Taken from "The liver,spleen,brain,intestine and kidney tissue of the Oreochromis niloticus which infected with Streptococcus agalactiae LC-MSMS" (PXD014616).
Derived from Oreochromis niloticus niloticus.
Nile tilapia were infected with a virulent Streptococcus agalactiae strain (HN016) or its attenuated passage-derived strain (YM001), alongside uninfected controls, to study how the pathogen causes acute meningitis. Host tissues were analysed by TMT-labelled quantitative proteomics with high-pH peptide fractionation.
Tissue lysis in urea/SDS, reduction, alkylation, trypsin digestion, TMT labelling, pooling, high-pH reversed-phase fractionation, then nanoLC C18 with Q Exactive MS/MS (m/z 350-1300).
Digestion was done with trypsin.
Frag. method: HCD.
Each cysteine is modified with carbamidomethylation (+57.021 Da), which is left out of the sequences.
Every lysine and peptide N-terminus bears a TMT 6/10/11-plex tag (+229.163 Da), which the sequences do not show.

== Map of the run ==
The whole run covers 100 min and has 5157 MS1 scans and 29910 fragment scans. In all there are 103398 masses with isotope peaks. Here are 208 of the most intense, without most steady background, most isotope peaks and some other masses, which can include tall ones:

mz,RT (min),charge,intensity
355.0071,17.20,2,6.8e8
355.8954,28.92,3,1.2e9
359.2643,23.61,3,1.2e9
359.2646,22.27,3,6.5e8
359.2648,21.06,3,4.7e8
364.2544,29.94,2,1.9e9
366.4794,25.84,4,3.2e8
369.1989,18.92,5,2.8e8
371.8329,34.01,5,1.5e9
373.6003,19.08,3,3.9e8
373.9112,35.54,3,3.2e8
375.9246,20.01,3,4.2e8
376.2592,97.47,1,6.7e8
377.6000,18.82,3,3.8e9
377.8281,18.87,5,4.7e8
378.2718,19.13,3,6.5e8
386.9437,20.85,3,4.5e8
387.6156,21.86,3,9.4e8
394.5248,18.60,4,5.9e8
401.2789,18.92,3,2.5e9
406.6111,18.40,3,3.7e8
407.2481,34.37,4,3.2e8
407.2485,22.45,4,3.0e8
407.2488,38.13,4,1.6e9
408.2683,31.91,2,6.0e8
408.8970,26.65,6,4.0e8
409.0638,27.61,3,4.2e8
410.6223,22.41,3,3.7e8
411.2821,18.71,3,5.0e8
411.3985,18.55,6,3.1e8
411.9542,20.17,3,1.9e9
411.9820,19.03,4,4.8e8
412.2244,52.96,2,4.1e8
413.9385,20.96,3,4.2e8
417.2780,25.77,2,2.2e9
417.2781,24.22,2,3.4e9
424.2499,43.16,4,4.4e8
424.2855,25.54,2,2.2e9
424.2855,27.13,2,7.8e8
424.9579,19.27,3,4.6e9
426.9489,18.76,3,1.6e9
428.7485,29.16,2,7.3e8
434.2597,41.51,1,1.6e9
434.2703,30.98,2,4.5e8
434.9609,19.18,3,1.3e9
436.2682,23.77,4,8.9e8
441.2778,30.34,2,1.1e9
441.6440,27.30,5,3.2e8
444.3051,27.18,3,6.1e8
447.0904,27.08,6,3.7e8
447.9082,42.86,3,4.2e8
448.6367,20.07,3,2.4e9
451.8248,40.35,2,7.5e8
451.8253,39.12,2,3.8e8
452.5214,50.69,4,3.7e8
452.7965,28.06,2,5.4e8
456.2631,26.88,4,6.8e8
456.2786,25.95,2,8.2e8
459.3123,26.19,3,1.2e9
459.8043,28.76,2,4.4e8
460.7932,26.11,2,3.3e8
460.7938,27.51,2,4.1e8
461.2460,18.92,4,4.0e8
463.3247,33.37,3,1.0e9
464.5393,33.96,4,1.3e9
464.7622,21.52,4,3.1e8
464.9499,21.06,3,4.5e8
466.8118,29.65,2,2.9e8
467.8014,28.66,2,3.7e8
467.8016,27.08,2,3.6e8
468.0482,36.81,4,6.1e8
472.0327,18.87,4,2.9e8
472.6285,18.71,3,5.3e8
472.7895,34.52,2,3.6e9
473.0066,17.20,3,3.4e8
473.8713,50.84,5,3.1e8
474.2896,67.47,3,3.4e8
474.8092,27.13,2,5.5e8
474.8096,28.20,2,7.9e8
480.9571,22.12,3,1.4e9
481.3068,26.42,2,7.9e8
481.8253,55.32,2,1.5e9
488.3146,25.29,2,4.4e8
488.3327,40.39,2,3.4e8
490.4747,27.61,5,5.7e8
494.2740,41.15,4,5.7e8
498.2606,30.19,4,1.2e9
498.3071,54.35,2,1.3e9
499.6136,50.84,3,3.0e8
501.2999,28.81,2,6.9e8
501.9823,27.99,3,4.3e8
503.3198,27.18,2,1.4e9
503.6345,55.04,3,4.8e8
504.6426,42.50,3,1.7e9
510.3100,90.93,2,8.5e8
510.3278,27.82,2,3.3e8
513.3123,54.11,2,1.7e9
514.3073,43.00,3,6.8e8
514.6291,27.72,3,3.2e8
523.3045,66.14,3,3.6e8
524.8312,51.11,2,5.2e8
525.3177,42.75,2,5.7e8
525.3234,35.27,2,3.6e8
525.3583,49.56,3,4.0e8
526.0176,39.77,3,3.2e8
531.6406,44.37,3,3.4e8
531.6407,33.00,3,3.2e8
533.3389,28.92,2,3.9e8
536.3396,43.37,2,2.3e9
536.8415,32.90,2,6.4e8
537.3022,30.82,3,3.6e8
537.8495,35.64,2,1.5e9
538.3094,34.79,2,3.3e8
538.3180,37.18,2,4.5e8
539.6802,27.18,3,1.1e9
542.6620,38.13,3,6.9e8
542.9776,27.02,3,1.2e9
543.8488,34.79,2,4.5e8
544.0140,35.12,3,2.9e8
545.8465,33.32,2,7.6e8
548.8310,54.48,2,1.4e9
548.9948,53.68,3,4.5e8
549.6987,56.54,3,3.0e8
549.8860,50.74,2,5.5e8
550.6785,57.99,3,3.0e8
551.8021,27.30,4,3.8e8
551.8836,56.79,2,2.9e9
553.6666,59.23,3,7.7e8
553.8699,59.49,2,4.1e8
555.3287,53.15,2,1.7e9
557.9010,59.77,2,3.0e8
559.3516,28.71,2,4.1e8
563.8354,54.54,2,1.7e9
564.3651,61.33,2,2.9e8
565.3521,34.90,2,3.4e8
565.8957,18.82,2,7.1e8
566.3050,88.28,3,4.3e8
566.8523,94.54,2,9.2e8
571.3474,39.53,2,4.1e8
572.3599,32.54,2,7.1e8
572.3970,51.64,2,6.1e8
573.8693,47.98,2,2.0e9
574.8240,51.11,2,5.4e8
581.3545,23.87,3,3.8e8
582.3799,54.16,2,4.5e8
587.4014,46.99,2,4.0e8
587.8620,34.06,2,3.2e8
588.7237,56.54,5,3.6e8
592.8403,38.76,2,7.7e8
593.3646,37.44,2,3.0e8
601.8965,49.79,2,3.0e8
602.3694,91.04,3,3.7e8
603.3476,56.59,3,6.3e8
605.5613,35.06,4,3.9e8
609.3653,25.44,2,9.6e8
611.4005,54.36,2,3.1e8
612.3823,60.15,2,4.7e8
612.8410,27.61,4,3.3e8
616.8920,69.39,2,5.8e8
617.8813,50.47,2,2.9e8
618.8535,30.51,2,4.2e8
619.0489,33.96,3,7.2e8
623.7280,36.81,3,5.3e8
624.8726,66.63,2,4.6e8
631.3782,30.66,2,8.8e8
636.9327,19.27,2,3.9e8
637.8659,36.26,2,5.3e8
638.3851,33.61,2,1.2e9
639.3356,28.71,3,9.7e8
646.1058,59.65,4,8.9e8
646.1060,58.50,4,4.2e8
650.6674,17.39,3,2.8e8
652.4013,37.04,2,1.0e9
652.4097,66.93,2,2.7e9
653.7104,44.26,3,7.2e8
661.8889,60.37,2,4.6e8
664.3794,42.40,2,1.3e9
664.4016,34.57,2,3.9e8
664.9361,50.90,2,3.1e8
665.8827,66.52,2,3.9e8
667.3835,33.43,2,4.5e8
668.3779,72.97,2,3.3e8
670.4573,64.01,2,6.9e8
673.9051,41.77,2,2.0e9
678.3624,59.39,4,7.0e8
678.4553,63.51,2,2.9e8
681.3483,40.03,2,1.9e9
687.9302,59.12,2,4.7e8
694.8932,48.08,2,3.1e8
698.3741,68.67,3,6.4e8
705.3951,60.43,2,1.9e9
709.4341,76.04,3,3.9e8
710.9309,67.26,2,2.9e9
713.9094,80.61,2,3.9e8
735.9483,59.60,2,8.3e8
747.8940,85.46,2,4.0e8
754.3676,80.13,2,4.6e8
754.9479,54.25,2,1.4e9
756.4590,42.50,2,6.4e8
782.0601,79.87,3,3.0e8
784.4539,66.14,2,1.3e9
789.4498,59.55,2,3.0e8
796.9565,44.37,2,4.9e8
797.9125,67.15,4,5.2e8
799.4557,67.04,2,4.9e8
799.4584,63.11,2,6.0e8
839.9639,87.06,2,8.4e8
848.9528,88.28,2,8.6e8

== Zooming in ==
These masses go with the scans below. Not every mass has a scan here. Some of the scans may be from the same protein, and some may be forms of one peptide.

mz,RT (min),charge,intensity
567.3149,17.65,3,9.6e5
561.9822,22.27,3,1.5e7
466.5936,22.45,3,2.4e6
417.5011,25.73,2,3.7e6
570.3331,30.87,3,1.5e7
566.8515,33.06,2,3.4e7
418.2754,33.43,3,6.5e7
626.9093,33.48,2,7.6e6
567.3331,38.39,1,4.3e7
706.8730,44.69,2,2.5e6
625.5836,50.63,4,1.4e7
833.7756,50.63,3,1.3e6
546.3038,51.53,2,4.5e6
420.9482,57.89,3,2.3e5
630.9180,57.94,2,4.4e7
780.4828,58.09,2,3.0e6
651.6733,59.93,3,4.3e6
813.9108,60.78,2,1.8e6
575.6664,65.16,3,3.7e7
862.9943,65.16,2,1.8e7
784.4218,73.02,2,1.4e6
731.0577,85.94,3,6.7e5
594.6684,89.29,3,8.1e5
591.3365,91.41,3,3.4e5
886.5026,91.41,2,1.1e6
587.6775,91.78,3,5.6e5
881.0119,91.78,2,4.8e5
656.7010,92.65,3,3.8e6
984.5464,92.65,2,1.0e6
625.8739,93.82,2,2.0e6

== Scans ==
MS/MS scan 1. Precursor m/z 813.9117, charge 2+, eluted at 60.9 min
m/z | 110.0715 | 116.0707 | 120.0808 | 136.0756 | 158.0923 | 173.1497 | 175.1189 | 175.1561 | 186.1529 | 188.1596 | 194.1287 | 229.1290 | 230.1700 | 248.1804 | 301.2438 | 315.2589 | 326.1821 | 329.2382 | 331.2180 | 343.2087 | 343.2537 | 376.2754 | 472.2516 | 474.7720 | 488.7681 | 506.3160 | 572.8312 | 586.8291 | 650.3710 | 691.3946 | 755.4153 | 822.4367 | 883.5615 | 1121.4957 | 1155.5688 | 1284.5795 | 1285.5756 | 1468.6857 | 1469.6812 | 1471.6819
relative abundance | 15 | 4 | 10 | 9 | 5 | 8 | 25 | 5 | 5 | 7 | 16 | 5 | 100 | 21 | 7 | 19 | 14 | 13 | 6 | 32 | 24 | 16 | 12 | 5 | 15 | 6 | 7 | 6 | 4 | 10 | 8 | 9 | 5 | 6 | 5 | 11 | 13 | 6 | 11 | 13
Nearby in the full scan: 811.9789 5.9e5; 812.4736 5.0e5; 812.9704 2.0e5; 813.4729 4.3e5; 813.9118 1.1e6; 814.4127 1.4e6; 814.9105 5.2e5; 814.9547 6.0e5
Rank 1: LYGQMFGEEPAR (prob. 0.99)
Source protein: Galactokinase (galk1, I3JMR0)
Assigned peaks: immonium F (120.08), immonium Y (136.08), y1-NH3+ (158.09), y1+ (175.12), y2-NH3+ (229.13), cleaved tag (230.17), a1+ (315.26), y3-NH3+ (326.18), y3+ (343.21), b1+ (343.25), y4+ (472.25), b2+ (506.32), b4+ (691.39), b5+ (822.44), y10+ (1121.50), b8+ (1155.57)

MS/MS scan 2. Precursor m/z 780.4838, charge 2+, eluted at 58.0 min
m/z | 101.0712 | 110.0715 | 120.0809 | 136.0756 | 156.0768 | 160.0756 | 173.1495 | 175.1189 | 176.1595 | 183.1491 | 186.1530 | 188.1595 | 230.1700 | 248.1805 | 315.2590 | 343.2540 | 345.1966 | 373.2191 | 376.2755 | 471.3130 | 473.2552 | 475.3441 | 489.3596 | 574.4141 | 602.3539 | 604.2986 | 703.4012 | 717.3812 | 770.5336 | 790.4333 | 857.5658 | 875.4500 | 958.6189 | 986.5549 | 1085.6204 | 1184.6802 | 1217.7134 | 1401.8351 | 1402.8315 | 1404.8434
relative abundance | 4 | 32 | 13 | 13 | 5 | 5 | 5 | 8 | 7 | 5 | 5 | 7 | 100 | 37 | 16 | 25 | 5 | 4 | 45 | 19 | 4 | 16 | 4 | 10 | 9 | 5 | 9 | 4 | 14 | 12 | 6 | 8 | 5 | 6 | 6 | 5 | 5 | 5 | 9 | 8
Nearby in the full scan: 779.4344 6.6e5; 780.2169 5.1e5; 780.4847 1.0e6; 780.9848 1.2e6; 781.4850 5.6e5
Rank 1: IQMTSPVVVK (prob. 0.99)
Source protein: Heme-binding protein 1 (soul5, I3IZQ4)
Assigned peaks: immonium Q (101.07), cleaved tag (230.17), a1+ (315.26), b1+ (343.25), y1+ (376.28), b2+ (471.31), y2+ (475.34), y3+ (574.41), b3+ (602.35), b4+ (703.40), y5+ (770.53), b5+ (790.43), y6+ (857.57), y7+ (958.62), b7+ (986.55), b8+ (1085.62), y9+ (1217.71)

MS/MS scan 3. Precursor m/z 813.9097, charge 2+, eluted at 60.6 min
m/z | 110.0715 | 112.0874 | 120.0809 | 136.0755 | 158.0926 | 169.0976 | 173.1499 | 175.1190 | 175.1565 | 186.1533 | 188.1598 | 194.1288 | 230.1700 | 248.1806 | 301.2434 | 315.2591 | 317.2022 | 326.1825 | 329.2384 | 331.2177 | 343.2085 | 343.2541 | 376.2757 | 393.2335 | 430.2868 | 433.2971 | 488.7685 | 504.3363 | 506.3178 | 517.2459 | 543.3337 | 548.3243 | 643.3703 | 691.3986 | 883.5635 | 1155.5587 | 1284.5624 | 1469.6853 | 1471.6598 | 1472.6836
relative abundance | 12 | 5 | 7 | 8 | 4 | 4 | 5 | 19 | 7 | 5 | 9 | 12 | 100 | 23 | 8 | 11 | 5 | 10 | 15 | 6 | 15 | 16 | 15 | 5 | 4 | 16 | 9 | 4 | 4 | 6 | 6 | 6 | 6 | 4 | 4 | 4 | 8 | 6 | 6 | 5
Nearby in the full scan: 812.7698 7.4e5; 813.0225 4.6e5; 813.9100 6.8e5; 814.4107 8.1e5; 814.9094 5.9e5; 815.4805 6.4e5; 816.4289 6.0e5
Same precursor as scan 1 and at about the same time. The peaks in common include that scan's b1+, b2+, b4+, y1+ and y3+.
Rank 1: LYGQMFGEEPAR (prob. 0.99)
Source protein: Galactokinase (galk1, I3JMR0)
Assigned peaks: immonium R-NH3 (112.09), immonium F (120.08), immonium Y (136.08), y1-NH3+ (158.09), y1+ (175.12), cleaved tag (230.17), a1+ (315.26), y3-NH3+ (326.18), y3+ (343.21), b1+ (343.25), b2+ (506.32), b4+ (691.40), y11+ (1284.56)

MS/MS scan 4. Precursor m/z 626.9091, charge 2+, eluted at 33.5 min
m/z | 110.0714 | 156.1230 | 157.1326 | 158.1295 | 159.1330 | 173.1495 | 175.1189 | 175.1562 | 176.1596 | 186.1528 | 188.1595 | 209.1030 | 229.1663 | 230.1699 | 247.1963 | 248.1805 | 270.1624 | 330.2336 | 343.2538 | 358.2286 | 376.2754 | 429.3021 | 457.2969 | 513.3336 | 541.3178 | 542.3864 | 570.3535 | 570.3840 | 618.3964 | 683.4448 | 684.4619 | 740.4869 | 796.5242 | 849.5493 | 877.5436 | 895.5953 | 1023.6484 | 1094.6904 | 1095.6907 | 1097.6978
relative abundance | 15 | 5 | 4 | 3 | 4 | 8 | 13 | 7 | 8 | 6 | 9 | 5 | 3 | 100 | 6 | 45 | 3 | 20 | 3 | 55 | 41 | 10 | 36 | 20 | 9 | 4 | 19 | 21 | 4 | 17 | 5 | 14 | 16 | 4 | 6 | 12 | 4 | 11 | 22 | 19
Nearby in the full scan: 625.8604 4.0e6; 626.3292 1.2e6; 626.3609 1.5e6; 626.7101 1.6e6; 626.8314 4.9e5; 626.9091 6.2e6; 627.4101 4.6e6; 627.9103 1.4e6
Rank 1: QVLLGHK (prob. 0.99)
Source protein: Large ribosomal subunit protein uL13 (RPL13A, A0A669DQ93)
Assigned peaks: immonium H (110.07), cleaved tag (230.17), a1+ (330.23), b1+ (358.23), y1+ (376.28), a2+ (429.30), b2+ (457.30), y2+ (513.33), a3+ (542.39), y3+ (570.35), b3+ (570.38), prec-NH3++ (618.40), y4+ (683.44), b5+ (740.49), y5+ (796.52), a6+ (849.55), b6+ (877.54), y6+ (895.60)

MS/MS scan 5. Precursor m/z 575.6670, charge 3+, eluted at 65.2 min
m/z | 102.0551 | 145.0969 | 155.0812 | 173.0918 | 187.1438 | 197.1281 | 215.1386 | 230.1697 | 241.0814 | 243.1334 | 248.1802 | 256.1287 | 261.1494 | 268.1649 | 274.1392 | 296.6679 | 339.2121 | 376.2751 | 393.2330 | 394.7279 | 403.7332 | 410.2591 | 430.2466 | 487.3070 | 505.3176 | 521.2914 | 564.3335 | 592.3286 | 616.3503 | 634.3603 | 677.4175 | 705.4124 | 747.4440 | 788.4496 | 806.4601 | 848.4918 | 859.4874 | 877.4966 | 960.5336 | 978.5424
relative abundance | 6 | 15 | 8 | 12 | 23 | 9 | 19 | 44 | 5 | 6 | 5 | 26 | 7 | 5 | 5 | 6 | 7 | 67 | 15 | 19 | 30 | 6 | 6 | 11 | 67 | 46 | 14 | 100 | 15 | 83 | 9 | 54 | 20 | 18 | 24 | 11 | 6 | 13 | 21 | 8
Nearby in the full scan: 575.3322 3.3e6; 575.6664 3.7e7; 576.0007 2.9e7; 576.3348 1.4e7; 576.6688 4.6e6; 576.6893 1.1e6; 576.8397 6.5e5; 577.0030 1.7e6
Rank 1: YQAITATLEEK (prob. 0.99)
Source protein: Large ribosomal subunit protein uL13 (RPL13A, A0A669DQ93)
Assigned peaks: immonium E (102.06), internal TA-CO (145.10), internal TA-H2O (155.08), internal TA (173.09), internal IT-CO (187.14), internal IT-H2O (197.13), internal IT (215.14), cleaved tag (230.17), internal LE (243.13), internal TAT-H2O (256.13), internal TAT (274.14), y1+ (376.28), b1+ (393.23), y2-H2O+ (487.31), y2+ (505.32), b2+ (521.29), a3+ (564.33), b3+ (592.33), y3-H2O+ (616.35), y3+ (634.36), a4+ (677.42), b4+ (705.41), y4+ (747.44), b5-H2O+ (788.45), b5+ (806.46), y5+ (848.49), b6-H2O+ (859.49), b6+ (877.50), b7-H2O+ (960.53), b7+ (978.54)

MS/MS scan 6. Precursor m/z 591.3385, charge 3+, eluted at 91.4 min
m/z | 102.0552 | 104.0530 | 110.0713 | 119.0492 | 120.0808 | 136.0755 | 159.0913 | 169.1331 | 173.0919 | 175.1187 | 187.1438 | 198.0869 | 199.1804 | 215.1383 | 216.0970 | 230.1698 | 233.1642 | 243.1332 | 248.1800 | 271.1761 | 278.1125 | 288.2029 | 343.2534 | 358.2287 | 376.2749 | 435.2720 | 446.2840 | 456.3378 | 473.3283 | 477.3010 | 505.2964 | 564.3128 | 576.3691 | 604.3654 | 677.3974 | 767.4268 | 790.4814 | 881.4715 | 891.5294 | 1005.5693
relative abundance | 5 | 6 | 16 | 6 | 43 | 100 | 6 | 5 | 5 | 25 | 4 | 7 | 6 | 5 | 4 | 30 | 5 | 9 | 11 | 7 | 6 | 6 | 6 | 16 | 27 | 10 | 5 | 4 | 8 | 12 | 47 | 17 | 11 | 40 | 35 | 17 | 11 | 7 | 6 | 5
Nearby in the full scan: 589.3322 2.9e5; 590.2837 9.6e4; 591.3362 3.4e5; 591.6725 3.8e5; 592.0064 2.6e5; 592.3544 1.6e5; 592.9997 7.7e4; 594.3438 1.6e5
Rank 1: GAFVYNTLIEFIR (prob. 0.99)
Source protein: threonine--tRNA ligase (TARS1, A0A669CSZ0)
Assigned peaks: immonium E (102.06), immonium F (120.08), immonium Y (136.08), y1+ (175.12), internal TL-CO (187.14), internal NT-H2O (198.09), internal TL (215.14), internal NT (216.10), cleaved tag (230.17), internal IE (243.13), y2-NH3+ (271.18), internal YN (278.11), y2+ (288.20), b2+ (358.23), y3+ (435.27), a3+ (477.30), b3+ (505.30), y4+ (564.31), a4+ (576.37), b4+ (604.37), y5+ (677.40), b5+ (767.43), y6+ (790.48), b6+ (881.47), y7+ (891.53), y8+ (1005.57)

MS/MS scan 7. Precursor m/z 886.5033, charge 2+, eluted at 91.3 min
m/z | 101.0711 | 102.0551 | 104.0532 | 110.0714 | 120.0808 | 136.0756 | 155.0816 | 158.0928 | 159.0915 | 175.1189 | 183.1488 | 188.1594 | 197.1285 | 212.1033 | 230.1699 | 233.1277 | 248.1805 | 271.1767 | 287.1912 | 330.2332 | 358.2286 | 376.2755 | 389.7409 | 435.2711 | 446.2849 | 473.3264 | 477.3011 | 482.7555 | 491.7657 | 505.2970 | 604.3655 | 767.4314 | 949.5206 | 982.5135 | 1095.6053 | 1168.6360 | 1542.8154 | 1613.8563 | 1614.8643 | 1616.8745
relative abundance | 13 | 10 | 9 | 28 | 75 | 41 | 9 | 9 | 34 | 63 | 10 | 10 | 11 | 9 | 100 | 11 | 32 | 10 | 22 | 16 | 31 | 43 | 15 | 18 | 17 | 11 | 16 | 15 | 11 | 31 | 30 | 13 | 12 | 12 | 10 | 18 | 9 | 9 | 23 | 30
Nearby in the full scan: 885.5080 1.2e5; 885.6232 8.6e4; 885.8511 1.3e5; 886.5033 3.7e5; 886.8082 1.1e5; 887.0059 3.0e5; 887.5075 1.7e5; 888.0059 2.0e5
Same neutral mass as scan 6, in a different charge state and at about the same time. The peaks in common include scan 6's b2+, b3+, b4+, b5+, y1+ and y3+.
Rank 1: GAFVYNTLIEFIR (prob. 0.99)
Source protein: threonine--tRNA ligase (TARS1, A0A669CSZ0)
Assigned peaks: immonium E (102.06), immonium F (120.08), immonium Y (136.08), y1-NH3+ (158.09), y1+ (175.12), cleaved tag (230.17), y2-NH3+ (271.18), b1+ (287.19), a2+ (330.23), b2+ (358.23), y3+ (435.27), a3+ (477.30), b3+ (505.30), b4+ (604.37), b5+ (767.43), b7+ (982.51), b8+ (1095.61), y9+ (1168.64)

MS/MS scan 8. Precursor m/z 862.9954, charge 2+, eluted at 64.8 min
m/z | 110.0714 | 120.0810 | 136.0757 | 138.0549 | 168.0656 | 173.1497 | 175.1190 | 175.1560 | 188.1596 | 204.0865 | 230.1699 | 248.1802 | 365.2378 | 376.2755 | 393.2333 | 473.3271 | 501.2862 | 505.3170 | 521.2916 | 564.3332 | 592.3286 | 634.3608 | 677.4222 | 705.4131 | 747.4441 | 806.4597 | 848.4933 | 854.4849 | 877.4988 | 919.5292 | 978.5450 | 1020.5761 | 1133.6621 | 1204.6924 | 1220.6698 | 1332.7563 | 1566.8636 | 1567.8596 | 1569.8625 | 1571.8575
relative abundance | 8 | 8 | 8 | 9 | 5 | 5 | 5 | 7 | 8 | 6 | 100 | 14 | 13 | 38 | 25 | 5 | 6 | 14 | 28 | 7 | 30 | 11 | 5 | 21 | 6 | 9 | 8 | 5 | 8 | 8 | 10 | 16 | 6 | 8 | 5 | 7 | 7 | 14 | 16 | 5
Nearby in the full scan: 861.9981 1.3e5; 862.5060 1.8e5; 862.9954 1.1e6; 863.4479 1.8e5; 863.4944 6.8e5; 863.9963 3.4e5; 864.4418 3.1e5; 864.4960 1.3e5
Same neutral mass as scan 5, at another charge and at about the same time. Shared peaks include scan 5's b5+, b6+, b7+, y1+, y2+, y3+, y4+ and y5+.
Rank 1: YQAITATLEEK (prob. 0.99)
Source protein: Large ribosomal subunit protein uL13 (RPL13A, A0A669DQ93)
Assigned peaks: immonium Y (136.08), cleaved tag (230.17), a1+ (365.24), y1+ (376.28), b1+ (393.23), y2+ (505.32), b2+ (521.29), a3+ (564.33), b3+ (592.33), y3+ (634.36), a4+ (677.42), b4+ (705.41), y4+ (747.44), b5+ (806.46), y5+ (848.49), prec-NH3++ (854.48), b6+ (877.50), y6+ (919.53), b7+ (978.55), y7+ (1020.58), y8+ (1133.66), y9+ (1204.69), b9+ (1220.67), y10+ (1332.76)

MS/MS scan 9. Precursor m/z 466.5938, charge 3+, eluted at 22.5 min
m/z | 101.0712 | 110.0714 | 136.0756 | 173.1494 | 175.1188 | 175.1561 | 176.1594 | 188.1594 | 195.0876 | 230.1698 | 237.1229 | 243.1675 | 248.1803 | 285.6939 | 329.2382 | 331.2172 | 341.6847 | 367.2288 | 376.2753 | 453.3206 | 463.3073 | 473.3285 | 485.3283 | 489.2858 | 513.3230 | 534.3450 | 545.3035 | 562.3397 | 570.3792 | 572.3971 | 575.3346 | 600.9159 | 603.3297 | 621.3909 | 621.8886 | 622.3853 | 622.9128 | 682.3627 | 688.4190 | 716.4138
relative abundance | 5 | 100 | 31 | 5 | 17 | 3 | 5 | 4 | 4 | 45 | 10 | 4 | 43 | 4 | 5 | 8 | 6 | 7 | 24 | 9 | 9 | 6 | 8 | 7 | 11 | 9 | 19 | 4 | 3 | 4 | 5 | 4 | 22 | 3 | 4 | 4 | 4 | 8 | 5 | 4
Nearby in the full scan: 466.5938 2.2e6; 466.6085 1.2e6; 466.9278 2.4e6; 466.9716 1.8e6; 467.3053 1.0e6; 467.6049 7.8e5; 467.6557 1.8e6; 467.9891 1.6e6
Rank 1: TGTNIHGALER (prob. 0.99)
Source protein: C3/C5 convertase (C2, A0A455LNK2)
Assigned peaks: immonium H (110.07), y1+ (175.12), cleaved tag (230.17), b1+ (331.22), y6++ (341.68), b3+ (489.29), y5+ (545.30), a4+ (575.33), b4+ (603.33), y6+ (682.36), a5+ (688.42), b5+ (716.41)

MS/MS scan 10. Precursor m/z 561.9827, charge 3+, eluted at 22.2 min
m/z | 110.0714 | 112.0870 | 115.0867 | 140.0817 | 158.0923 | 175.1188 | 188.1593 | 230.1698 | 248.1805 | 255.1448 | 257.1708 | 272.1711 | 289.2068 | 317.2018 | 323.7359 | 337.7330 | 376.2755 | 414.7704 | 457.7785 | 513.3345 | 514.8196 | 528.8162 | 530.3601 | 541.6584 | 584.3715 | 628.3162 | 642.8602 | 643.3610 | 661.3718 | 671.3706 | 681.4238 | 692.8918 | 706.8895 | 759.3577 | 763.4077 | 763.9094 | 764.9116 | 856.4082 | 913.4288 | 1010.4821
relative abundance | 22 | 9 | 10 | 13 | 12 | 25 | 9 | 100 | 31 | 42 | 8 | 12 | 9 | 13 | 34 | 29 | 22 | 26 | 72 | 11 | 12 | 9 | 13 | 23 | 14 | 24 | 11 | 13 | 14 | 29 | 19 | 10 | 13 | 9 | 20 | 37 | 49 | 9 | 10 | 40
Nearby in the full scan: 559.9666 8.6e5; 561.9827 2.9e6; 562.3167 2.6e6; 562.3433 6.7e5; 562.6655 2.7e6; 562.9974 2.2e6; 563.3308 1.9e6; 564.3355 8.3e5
Rank 1: SKPGPMGGGGGAPR (prob. 0.99)
Source protein: Serine/arginine-rich splicing factor 9 (srsf9, I3K8W9)
Assigned peaks: immonium R-NH3 (112.09), y1-NH3+ (158.09), y1+ (175.12), cleaved tag (230.17), y2-NH3+ (255.14), y2+ (272.17), a1+ (289.21), b1+ (317.20), b2++ (337.73), b4++ (414.77), b6++ (528.82), y8+ (628.32), b10++ (642.86), b10++ isotope (643.36), b11++ (671.37), b12++ (706.89), y9+ (759.36), y10+ (856.41), y11+ (913.43), y12+ (1010.48)

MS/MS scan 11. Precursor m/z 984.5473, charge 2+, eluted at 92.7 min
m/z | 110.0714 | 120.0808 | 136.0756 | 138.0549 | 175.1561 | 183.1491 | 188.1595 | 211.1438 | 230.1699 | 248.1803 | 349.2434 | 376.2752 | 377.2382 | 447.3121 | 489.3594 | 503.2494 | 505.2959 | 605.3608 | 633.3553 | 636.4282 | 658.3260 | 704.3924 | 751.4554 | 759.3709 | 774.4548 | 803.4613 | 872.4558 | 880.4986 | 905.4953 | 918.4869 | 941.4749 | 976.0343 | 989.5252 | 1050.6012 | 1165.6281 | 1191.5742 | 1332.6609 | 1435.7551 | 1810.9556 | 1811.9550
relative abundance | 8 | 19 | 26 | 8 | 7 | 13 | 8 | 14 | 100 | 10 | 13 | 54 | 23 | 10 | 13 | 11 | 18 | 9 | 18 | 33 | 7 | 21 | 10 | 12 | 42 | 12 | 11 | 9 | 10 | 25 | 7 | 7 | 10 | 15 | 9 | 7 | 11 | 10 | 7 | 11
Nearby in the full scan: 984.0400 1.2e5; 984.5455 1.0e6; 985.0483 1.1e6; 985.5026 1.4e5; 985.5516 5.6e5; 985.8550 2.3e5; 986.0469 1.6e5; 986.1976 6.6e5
Rank 1: FQQAVDAVEDFLK (prob. 0.99)
Source protein: Cytokine-like nuclear factor N-PAC (GLYR1, A0A669F2J6)
Assigned peaks: immonium F (120.08), cleaved tag (230.17), a1+ (349.24), y1+ (376.28), b1+ (377.24), y2+ (489.36), b2+ (505.30), a3+ (605.36), b3+ (633.36), y3+ (636.43), b4+ (704.39), y4+ (751.46), b5+ (803.46), y5+ (880.50), b6+ (918.49), prec-NH3++ (976.03), b7+ (989.53), y7+ (1050.60), y8+ (1165.63), b10+ (1332.66)

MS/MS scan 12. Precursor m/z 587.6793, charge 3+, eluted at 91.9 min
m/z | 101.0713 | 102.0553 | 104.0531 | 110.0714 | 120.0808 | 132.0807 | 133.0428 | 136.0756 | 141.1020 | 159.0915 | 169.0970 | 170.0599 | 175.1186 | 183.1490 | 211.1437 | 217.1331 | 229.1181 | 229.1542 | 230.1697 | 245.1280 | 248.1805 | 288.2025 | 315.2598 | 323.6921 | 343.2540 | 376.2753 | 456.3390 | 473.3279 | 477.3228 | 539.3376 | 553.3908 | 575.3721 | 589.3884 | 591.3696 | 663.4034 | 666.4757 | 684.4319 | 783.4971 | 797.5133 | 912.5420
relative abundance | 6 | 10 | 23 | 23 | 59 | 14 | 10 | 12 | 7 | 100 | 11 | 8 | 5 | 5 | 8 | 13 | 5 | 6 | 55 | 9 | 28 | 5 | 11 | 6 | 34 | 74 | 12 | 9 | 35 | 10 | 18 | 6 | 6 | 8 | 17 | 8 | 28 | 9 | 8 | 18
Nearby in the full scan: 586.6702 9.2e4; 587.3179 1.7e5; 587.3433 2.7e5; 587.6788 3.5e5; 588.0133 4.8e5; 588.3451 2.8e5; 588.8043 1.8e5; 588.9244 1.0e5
Rank 1: LPLMVEWWTK (prob. 0.99)
Source protein: 5'-nucleotidase (NT5C3B, A0A669F1C7)
Assigned peaks: immonium E (102.06), immonium M (104.05), immonium W (159.09), internal PL-CO (183.15), internal PL (211.14), internal VE (229.12), cleaved tag (230.17), a1+ (315.26), y3-NH3++ (323.69), b1+ (343.25), y1+ (376.28), y2+ (477.32), b3+ (553.39), y3+ (663.40), b4+ (684.43), b5+ (783.50), b6+ (912.54)

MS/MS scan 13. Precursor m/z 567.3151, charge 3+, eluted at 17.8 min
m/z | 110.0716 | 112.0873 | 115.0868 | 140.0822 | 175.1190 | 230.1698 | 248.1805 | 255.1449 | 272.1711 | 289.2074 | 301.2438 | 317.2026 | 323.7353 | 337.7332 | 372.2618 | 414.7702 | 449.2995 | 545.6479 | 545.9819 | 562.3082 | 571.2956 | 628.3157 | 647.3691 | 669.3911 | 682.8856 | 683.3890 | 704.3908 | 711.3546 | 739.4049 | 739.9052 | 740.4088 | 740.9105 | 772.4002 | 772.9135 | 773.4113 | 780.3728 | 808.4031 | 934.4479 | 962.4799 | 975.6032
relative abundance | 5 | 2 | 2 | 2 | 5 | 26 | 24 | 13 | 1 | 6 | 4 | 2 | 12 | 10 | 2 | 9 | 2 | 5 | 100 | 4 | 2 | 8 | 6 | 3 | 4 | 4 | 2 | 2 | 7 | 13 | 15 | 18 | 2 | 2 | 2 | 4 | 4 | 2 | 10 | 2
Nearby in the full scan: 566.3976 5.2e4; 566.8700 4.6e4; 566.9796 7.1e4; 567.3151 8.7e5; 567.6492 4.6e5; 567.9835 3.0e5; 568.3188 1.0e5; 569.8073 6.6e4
Against scan 10, the neutral mass is about 16.00 Da heavier. Recurring here: scan 10's b1+, b2++, b4++, y1+, y2+ and y8+.
Rank 1: SKPGPM[Oxidation]GGGGGAPR (prob. 0.99)
Source protein: Serine/arginine-rich splicing factor 9 (srsf9, I3K8W9)
Assigned peaks: immonium R-NH3 (112.09), y1+ (175.12), cleaved tag (230.17), y2-NH3+ (255.14), y2+ (272.17), a1+ (289.21), b1+ (317.20), b2++ (337.73), b4++ (414.77), prec-CH4SO+++ (545.98), y7+ (571.30), y8+ (628.32), y9-CH4SO+ (711.35), y10-CH4SO+ (808.40), y12-CH4SO+ (962.48)

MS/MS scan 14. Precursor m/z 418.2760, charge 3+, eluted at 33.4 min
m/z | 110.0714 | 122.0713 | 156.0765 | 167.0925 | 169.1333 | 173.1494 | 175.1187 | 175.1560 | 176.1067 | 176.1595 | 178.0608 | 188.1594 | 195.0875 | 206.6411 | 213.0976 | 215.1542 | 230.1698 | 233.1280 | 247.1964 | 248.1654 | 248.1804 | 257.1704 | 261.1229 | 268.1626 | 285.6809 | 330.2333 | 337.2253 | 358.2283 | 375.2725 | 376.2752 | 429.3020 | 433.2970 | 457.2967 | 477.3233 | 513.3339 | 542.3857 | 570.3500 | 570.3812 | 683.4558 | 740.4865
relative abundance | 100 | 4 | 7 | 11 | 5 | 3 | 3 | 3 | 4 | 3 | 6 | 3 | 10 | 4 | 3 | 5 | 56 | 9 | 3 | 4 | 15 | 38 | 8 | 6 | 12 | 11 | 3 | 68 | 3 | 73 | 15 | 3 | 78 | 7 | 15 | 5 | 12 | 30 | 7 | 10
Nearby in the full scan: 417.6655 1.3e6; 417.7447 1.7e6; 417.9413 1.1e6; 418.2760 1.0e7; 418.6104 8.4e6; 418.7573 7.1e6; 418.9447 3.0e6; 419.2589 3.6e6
The same neutral mass as scan 4, in a different charge state and at about the same time. The peaks in common include that scan's b1+, b2+, b3+, b5+, y1+, y2+ and y3+.
Rank 1: QVLLGHK (prob. 0.99)
Source protein: Large ribosomal subunit protein uL13 (RPL13A, A0A669DQ93)
Assigned peaks: immonium H (110.07), internal GH-CO (167.09), internal GH (195.09), cleaved tag (230.17), y2++ (257.17), y3++ (285.68), a1+ (330.23), b1+ (358.23), y1+ (376.28), a2+ (429.30), b2+ (457.30), y2+ (513.33), a3+ (542.39), y3+ (570.35), b3+ (570.38), b5+ (740.49)

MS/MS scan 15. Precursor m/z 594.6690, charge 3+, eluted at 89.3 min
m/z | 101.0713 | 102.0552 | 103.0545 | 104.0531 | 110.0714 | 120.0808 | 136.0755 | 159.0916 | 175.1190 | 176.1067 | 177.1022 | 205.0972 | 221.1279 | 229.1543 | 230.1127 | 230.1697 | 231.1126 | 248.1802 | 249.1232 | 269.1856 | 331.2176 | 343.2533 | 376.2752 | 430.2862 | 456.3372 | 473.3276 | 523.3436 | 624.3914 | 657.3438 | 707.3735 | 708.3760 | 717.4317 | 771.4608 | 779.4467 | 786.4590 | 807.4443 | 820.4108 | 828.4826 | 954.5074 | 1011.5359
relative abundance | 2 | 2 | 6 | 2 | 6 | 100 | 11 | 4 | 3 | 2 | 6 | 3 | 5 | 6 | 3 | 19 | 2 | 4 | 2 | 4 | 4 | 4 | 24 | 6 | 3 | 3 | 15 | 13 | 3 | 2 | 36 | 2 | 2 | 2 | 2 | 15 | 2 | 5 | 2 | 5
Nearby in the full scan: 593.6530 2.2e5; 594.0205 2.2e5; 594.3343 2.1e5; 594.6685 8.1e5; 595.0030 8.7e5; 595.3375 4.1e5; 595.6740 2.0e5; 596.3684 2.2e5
Rank 1: TVYDVFGFTFK (prob. 0.99)
Source protein: threonine--tRNA ligase (TARS1, A0A669CSZ0)
Assigned peaks: immonium F (120.08), immonium Y (136.08), internal FG-CO (177.10), internal FG (205.10), internal FT-CO (221.13), cleaved tag (230.17), internal FT-H2O (231.11), internal FT (249.12), b1+ (331.22), y1+ (376.28), b2+ (430.29), y2+ (523.34), y3+ (624.39), b4+ (708.38), y4+ (771.46), a5+ (779.45), b5+ (807.44), y5+ (828.48), b6+ (954.51), b7+ (1011.54)

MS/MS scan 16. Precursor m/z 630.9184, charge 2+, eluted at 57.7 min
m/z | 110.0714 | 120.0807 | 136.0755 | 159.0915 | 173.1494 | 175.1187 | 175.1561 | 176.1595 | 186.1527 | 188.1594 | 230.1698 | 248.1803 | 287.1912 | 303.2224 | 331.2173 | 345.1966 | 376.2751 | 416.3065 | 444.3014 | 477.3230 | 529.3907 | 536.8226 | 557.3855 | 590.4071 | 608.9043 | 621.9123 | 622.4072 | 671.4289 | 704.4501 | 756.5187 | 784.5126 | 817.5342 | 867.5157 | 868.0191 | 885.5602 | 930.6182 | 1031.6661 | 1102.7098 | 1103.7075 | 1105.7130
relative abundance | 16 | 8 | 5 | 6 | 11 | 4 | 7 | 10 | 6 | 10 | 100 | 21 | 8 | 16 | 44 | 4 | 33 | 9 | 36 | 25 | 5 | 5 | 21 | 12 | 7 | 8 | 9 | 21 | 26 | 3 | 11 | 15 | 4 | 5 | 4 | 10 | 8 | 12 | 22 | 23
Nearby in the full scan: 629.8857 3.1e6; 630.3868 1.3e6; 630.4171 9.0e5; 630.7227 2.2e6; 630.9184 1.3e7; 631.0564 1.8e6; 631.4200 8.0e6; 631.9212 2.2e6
Rank 1: TLINLTK (prob. 0.90)
Source protein: Large ribosomal subunit protein uL13 (RPL13A, A0A669DQ93)
Assigned peaks: cleaved tag (230.17), a1+ (303.22), b1+ (331.22), y1+ (376.28), a2+ (416.31), b2+ (444.30), y2+ (477.32), a3+ (529.39), b3+ (557.39), y3+ (590.41), prec-H2O++ (621.91), prec-NH3++ (622.41), b4+ (671.43), y4+ (704.45), a5+ (756.52), b5+ (784.51), y5+ (817.53), b6+ (885.56), y6+ (930.62)

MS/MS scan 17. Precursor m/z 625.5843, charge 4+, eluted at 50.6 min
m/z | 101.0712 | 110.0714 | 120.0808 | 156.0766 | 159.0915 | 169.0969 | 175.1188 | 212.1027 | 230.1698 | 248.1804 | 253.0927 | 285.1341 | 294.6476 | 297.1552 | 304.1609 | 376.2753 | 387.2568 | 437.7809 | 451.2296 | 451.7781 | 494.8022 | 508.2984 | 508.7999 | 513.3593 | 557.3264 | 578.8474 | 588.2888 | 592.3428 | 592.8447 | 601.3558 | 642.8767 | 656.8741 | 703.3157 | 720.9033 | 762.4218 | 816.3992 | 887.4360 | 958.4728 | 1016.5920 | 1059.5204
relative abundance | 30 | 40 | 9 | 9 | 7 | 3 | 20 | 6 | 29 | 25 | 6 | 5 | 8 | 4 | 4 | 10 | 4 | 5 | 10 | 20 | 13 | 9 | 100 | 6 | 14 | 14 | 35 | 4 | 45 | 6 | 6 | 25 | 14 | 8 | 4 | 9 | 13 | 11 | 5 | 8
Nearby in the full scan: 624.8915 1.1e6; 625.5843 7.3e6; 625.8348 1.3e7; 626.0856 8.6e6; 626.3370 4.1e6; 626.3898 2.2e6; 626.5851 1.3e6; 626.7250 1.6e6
Rank 1: KWENPAQQTAALDHFER (prob. 0.99)
Source protein: cAMP-dependent protein kinase (prkacaa, A0A669BDI5)
Assigned peaks: immonium Q (101.07), immonium H (110.07), immonium F (120.08), immonium W (159.09), internal PA (169.10), y1+ (175.12), internal NP (212.10), cleaved tag (230.17), internal DH (253.09), internal HF (285.13), y4++ (294.65), internal PAQ (297.16), y2+ (304.16), b2++ (387.26), y3+ (451.23), b3++ (451.78), b4++ (508.80), b5++ (557.33), y4+ (588.29), b6++ (592.84), b7++ (656.87), y5+ (703.32), b8++ (720.90), b9-H2O++ (762.42), y6+ (816.40), y7+ (887.44), y8+ (958.47), b4+ (1016.59), y9+ (1059.52)

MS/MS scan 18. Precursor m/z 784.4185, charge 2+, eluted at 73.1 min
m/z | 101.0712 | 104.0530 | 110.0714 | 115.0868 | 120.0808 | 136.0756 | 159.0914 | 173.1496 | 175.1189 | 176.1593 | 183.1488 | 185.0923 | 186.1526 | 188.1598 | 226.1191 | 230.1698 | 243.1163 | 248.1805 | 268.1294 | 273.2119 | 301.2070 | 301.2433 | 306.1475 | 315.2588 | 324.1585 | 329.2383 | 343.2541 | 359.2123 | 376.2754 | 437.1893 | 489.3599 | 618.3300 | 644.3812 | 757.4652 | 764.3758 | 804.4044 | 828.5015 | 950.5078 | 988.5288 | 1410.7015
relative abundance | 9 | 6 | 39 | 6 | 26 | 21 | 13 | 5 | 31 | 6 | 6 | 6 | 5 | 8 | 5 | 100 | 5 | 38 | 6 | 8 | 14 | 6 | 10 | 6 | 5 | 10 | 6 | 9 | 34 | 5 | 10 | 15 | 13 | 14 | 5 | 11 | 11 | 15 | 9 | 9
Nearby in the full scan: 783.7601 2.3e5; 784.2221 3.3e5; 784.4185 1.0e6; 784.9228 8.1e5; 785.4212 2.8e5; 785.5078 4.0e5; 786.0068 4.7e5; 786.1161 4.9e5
Rank 1: ATTDWIAIYER (prob. 0.99)
Source protein: cAMP-dependent protein kinase (prkacaa, A0A669BDI5) (or a close relative)
Assigned peaks: immonium Y (136.08), immonium W (159.09), y1+ (175.12), cleaved tag (230.17), a1+ (273.21), b1+ (301.21), b4+ (618.33), b5+ (804.40), y7+ (950.51), b7+ (988.53)

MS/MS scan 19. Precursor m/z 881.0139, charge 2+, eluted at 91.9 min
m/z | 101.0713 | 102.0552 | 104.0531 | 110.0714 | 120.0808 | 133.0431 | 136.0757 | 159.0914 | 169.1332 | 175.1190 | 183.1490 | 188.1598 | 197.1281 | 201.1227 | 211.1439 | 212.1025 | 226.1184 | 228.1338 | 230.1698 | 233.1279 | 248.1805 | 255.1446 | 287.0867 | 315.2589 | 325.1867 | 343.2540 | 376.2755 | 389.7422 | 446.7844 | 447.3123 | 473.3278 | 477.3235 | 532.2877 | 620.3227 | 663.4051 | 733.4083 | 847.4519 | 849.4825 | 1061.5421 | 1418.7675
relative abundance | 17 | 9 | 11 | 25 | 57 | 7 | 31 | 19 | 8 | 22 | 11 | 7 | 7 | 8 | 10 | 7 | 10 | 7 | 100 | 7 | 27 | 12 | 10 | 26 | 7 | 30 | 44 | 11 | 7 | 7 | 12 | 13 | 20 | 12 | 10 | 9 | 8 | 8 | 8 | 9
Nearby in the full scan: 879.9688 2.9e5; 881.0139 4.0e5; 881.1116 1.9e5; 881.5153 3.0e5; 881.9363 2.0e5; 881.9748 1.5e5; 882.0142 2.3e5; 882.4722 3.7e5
Same neutral mass as scan 12, at another charge and at about the same time. Recurring here: scan 12's b1+, y1+, y2+ and y3+.
Rank 1: LPLMVEWWTK (prob. 0.99)
Source protein: 5'-nucleotidase (NT5C3B, A0A669F1C7)
Assigned peaks: immonium E (102.06), immonium M (104.05), immonium W (159.09), cleaved tag (230.17), a1+ (315.26), b1+ (343.25), y1+ (376.28), y2+ (477.32), y3+ (663.41), y4+ (849.48), y9+ (1418.77)

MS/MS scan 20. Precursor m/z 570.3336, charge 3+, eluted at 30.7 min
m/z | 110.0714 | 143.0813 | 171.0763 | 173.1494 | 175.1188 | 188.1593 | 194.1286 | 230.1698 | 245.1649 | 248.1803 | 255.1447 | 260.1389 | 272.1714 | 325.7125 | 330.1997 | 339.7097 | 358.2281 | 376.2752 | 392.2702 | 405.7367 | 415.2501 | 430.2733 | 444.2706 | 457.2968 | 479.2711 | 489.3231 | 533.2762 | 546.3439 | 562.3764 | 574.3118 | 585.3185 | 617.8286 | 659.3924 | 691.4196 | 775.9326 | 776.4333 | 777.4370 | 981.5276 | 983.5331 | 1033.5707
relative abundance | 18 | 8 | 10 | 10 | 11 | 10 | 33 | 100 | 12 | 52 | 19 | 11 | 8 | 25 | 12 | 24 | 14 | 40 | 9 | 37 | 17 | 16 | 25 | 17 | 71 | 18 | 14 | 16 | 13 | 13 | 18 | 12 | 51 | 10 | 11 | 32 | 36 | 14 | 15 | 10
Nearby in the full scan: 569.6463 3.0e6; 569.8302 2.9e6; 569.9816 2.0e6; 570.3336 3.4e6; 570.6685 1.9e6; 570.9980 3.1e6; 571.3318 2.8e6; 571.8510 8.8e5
Rank 1: KGNEMESVK (prob. 0.90)
Source protein: cAMP-dependent protein kinase (prkacaa, A0A669BDI5)
Assigned peaks: cleaved tag (230.17), y1+ (376.28), b4++ (444.27), y7++ (533.28), y3+ (562.38), b6++ (574.31), b7++ (617.83), y4+ (691.42)

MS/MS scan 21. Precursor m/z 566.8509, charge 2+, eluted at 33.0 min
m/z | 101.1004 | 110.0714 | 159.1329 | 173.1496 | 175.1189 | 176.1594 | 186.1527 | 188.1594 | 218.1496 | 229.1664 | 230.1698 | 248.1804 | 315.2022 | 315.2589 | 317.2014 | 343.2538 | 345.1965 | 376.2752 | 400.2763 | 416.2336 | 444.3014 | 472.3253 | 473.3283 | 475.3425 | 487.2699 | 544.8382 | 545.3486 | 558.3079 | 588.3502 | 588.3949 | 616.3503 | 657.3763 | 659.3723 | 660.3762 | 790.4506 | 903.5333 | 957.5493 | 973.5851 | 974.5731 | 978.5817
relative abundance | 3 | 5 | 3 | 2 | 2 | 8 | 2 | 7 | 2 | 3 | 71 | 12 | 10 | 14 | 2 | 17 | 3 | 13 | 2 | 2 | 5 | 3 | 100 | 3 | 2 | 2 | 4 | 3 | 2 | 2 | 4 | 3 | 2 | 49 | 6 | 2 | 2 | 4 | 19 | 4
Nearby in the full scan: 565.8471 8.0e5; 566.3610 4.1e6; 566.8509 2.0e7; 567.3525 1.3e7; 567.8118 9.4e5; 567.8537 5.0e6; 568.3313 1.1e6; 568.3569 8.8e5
Rank 1: no reliable match

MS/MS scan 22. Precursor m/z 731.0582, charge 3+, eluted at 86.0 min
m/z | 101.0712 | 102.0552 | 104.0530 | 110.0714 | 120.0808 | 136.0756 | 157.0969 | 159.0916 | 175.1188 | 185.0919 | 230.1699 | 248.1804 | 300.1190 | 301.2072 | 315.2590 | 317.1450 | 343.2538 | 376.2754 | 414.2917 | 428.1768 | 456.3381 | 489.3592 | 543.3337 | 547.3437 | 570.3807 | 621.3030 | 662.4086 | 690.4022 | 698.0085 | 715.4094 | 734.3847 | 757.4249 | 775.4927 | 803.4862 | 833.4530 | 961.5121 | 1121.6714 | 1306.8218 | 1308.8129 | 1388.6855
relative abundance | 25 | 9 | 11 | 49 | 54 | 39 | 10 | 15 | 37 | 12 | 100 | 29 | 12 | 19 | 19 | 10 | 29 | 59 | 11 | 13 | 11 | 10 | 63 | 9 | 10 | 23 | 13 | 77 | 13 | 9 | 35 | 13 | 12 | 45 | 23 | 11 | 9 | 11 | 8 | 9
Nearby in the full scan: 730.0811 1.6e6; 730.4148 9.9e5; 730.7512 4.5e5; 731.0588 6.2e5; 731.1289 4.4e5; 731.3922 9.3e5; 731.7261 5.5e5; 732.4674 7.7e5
Rank 1: ALEFIPSDQQVISEMVR (prob. 0.99)
Source protein: Pumilio homolog 1 (PUM1, I3J1X0)
Assigned peaks: immonium Q (101.07), immonium E (102.06), immonium M (104.05), immonium F (120.08), internal PS-CO (157.10), y1+ (175.12), internal PS (185.09), cleaved tag (230.17), internal PSD (300.12), b1+ (301.21), b2+ (414.29), internal PSDQ (428.18), b3+ (543.33), y5+ (621.30), a4+ (662.41), b4+ (690.40), y6+ (734.38), a5+ (775.49), b5+ (803.49), y7+ (833.45), y8+ (961.51), y12+ (1388.69)

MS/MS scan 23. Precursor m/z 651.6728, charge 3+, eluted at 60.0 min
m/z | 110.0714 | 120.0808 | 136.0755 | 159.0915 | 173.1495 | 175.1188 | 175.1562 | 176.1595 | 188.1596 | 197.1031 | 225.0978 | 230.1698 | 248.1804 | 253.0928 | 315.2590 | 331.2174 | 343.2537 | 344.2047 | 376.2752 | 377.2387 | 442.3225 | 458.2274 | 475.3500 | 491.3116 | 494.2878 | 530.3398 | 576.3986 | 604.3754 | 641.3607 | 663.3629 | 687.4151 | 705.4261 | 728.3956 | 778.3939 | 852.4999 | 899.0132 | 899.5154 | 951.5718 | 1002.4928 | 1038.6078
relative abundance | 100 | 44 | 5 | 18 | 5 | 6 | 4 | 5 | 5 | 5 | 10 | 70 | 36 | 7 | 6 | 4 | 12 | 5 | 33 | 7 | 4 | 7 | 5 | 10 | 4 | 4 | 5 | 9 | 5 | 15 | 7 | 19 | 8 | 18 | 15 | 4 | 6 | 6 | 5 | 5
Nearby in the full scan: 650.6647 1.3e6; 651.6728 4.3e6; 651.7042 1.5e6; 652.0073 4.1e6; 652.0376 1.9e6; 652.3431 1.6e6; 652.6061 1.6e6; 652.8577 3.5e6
Rank 1: FNLTFVSHDGDDK (prob. 0.95)
Source protein: threonine--tRNA ligase (TARS1, A0A669CSZ0)
Assigned peaks: immonium H (110.07), immonium F (120.08), b1+ (377.24), y6++ (458.23), y2+ (491.31), b3+ (604.38), y4+ (663.36), b4-H2O+ (687.42), b4+ (705.43), y5+ (778.39), b5+ (852.50), b6+ (951.57), y7+ (1002.49), b7+ (1038.61)

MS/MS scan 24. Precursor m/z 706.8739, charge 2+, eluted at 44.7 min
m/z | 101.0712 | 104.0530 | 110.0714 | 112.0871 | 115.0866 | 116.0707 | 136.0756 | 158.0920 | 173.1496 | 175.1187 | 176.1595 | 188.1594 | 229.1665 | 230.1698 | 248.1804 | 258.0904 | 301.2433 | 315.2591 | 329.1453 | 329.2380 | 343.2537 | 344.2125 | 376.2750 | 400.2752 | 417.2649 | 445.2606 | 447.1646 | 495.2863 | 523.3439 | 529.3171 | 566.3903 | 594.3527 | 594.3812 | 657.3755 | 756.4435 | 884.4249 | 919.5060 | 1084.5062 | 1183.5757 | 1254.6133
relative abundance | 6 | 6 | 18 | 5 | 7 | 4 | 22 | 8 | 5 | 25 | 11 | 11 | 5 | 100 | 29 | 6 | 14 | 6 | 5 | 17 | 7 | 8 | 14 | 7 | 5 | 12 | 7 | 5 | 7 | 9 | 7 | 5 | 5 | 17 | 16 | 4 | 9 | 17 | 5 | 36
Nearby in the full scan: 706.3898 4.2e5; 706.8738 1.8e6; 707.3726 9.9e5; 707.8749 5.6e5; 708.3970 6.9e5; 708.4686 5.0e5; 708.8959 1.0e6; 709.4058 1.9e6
Rank 1: VAEQVYMSTR (prob. 0.99)
Source protein: Flavin-containing monooxygenase (LOC100704224, A0A669D0A9)
Assigned peaks: immonium Q (101.07), immonium M (104.05), immonium R-NH3 (112.09), immonium Y (136.08), y1-NH3+ (158.09), y1+ (175.12), cleaved tag (230.17), a1+ (301.24), internal AEQ (329.15), b1+ (329.24), b2+ (400.28), b3+ (529.32), b4+ (657.38), b5+ (756.44), y7+ (884.42), b6+ (919.51), y9+ (1084.51)

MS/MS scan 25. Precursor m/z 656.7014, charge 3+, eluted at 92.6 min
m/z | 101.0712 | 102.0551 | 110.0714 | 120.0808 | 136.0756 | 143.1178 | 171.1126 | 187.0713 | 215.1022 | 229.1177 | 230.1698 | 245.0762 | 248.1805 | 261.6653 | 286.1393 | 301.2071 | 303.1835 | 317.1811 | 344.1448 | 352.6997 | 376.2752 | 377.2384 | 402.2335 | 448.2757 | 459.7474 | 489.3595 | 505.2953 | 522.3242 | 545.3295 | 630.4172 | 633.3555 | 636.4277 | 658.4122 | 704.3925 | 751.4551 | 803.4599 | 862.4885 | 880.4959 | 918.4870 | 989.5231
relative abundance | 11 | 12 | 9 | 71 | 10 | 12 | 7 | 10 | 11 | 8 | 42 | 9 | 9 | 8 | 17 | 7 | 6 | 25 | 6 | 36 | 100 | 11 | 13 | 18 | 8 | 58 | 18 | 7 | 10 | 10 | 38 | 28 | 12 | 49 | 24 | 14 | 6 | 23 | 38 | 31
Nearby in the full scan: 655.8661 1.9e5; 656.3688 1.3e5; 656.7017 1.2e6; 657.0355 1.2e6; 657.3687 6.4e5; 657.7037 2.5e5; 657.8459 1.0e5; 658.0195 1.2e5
The same neutral mass as scan 11, at another charge and at about the same time. The peaks in common include that scan's b5+, b6+, b7+, y1+, y2+, y3+, y4+ and y5+.
Rank 1: FQQAVDAVEDFLK (prob. 0.99)
Source protein: Cytokine-like nuclear factor N-PAC (GLYR1, A0A669F2J6)
Assigned peaks: immonium Q (101.07), immonium E (102.06), immonium F (120.08), internal AV-CO (143.12), internal AV (171.11), internal DA (187.07), internal VD (215.10), internal VE (229.12), cleaved tag (230.17), internal ED (245.08), internal AVD (286.14), internal VED (344.14), y1+ (376.28), b1+ (377.24), y2+ (489.36), b2+ (505.30), b3+ (633.36), y3+ (636.43), b4+ (704.39), y4+ (751.46), b5+ (803.46), y5-H2O+ (862.49), y5+ (880.50), b6+ (918.49), b7+ (989.52)

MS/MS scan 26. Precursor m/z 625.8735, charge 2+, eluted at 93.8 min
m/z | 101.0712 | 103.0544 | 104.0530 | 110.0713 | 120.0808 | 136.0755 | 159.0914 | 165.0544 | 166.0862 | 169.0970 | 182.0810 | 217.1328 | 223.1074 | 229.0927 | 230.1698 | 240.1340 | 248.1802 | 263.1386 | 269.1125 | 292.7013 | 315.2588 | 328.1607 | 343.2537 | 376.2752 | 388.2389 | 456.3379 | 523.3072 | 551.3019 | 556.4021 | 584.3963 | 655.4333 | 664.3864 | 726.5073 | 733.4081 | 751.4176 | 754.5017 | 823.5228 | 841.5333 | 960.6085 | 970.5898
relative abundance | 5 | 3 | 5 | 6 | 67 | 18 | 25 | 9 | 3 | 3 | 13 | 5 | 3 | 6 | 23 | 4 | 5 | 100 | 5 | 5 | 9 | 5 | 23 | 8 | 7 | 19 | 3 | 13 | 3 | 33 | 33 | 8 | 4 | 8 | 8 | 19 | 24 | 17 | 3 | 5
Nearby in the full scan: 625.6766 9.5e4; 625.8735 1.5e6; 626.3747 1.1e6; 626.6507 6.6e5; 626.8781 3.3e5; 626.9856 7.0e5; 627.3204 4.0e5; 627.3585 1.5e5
Rank 1: ILQAVSFPF (prob. 0.99)
Source protein: cAMP-dependent protein kinase (prkacaa, A0A669BDI5)
Assigned peaks: immonium Q (101.07), immonium F (120.08), y1+ (166.09), cleaved tag (230.17), y2+ (263.14), a1+ (315.26), b1+ (343.25), b2+ (456.34), a3+ (556.40), b3+ (584.40), b4+ (655.43), a5+ (726.51), b5+ (754.50), b6-H2O+ (823.52), b6+ (841.53), b7-H2O+ (970.59)

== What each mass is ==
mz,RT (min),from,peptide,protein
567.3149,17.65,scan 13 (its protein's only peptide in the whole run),SKPGPM[Oxidation]GGGGGAPR,srsf9 (rests on one peptide)
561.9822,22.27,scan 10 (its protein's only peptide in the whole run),SKPGPMGGGGGAPR,srsf9 (rests on one peptide)
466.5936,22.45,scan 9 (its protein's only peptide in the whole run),TGTNIHGALER,C3/C5 convertase (A0A455LNK2) (rests on one peptide)
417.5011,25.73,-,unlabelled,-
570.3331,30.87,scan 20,KGNEMESVK,prkacaa
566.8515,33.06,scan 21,unlabelled,-
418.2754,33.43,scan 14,QVLLGHK,RPL13A
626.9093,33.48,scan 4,QVLLGHK,RPL13A
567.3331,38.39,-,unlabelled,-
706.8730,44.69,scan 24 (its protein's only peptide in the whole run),VAEQVYMSTR,Flavin-containing monooxygenase (A0A669D0A9) (rests on one peptide)
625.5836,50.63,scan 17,KWENPAQQTAALDHFER,prkacaa
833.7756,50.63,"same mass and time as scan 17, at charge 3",KWENPAQQTAALDHFER,prkacaa
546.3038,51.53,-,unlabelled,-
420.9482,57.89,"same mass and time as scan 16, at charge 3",TLINLTK,RPL13A
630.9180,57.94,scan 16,TLINLTK,RPL13A
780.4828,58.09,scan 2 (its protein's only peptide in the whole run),IQMTSPVVVK,soul5 (rests on one peptide)
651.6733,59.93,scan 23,FNLTFVSHDGDDK,TARS1
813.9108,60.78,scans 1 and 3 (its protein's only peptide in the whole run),LYGQMFGEEPAR,galk1 (rests on one peptide)
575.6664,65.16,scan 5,YQAITATLEEK,RPL13A
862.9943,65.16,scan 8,YQAITATLEEK,RPL13A
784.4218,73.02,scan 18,ATTDWIAIYER,prkacaa (or a close relative)
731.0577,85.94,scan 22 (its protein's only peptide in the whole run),ALEFIPSDQQVISEMVR,PUM1 (rests on one peptide)
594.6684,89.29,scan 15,TVYDVFGFTFK,TARS1
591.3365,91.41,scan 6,GAFVYNTLIEFIR,TARS1
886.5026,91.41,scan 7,GAFVYNTLIEFIR,TARS1
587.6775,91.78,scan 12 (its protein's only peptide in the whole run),LPLMVEWWTK,NT5C3B (rests on one peptide)
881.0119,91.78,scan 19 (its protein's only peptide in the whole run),LPLMVEWWTK,NT5C3B (rests on one peptide)
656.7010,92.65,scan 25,FQQAVDAVEDFLK,GLYR1
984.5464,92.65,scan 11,FQQAVDAVEDFLK,GLYR1
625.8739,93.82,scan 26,ILQAVSFPF,prkacaa

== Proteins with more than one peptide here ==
- Scans 4, 5, 8, 14 and 16: 3 peptides of Large ribosomal subunit protein uL13 (RPL13A, A0A669DQ93). These scans cover residues 28-34, 151-161 and 175-181 of its 205 residues.
- Scans 6, 7, 15 and 23: 3 peptides of threonine--tRNA ligase (TARS1, A0A669CSZ0). These scans cover residues 404-416, 540-550 and 626-638 of its 778 residues.
- Scans 17, 18, 20 and 26: 4 peptides of cAMP-dependent protein kinase (prkacaa, A0A669BDI5). These scans cover residues 9-17, 30-46, 95-103 and 299-309 of its 349 residues. 1 of the peptides could also come from a close relative.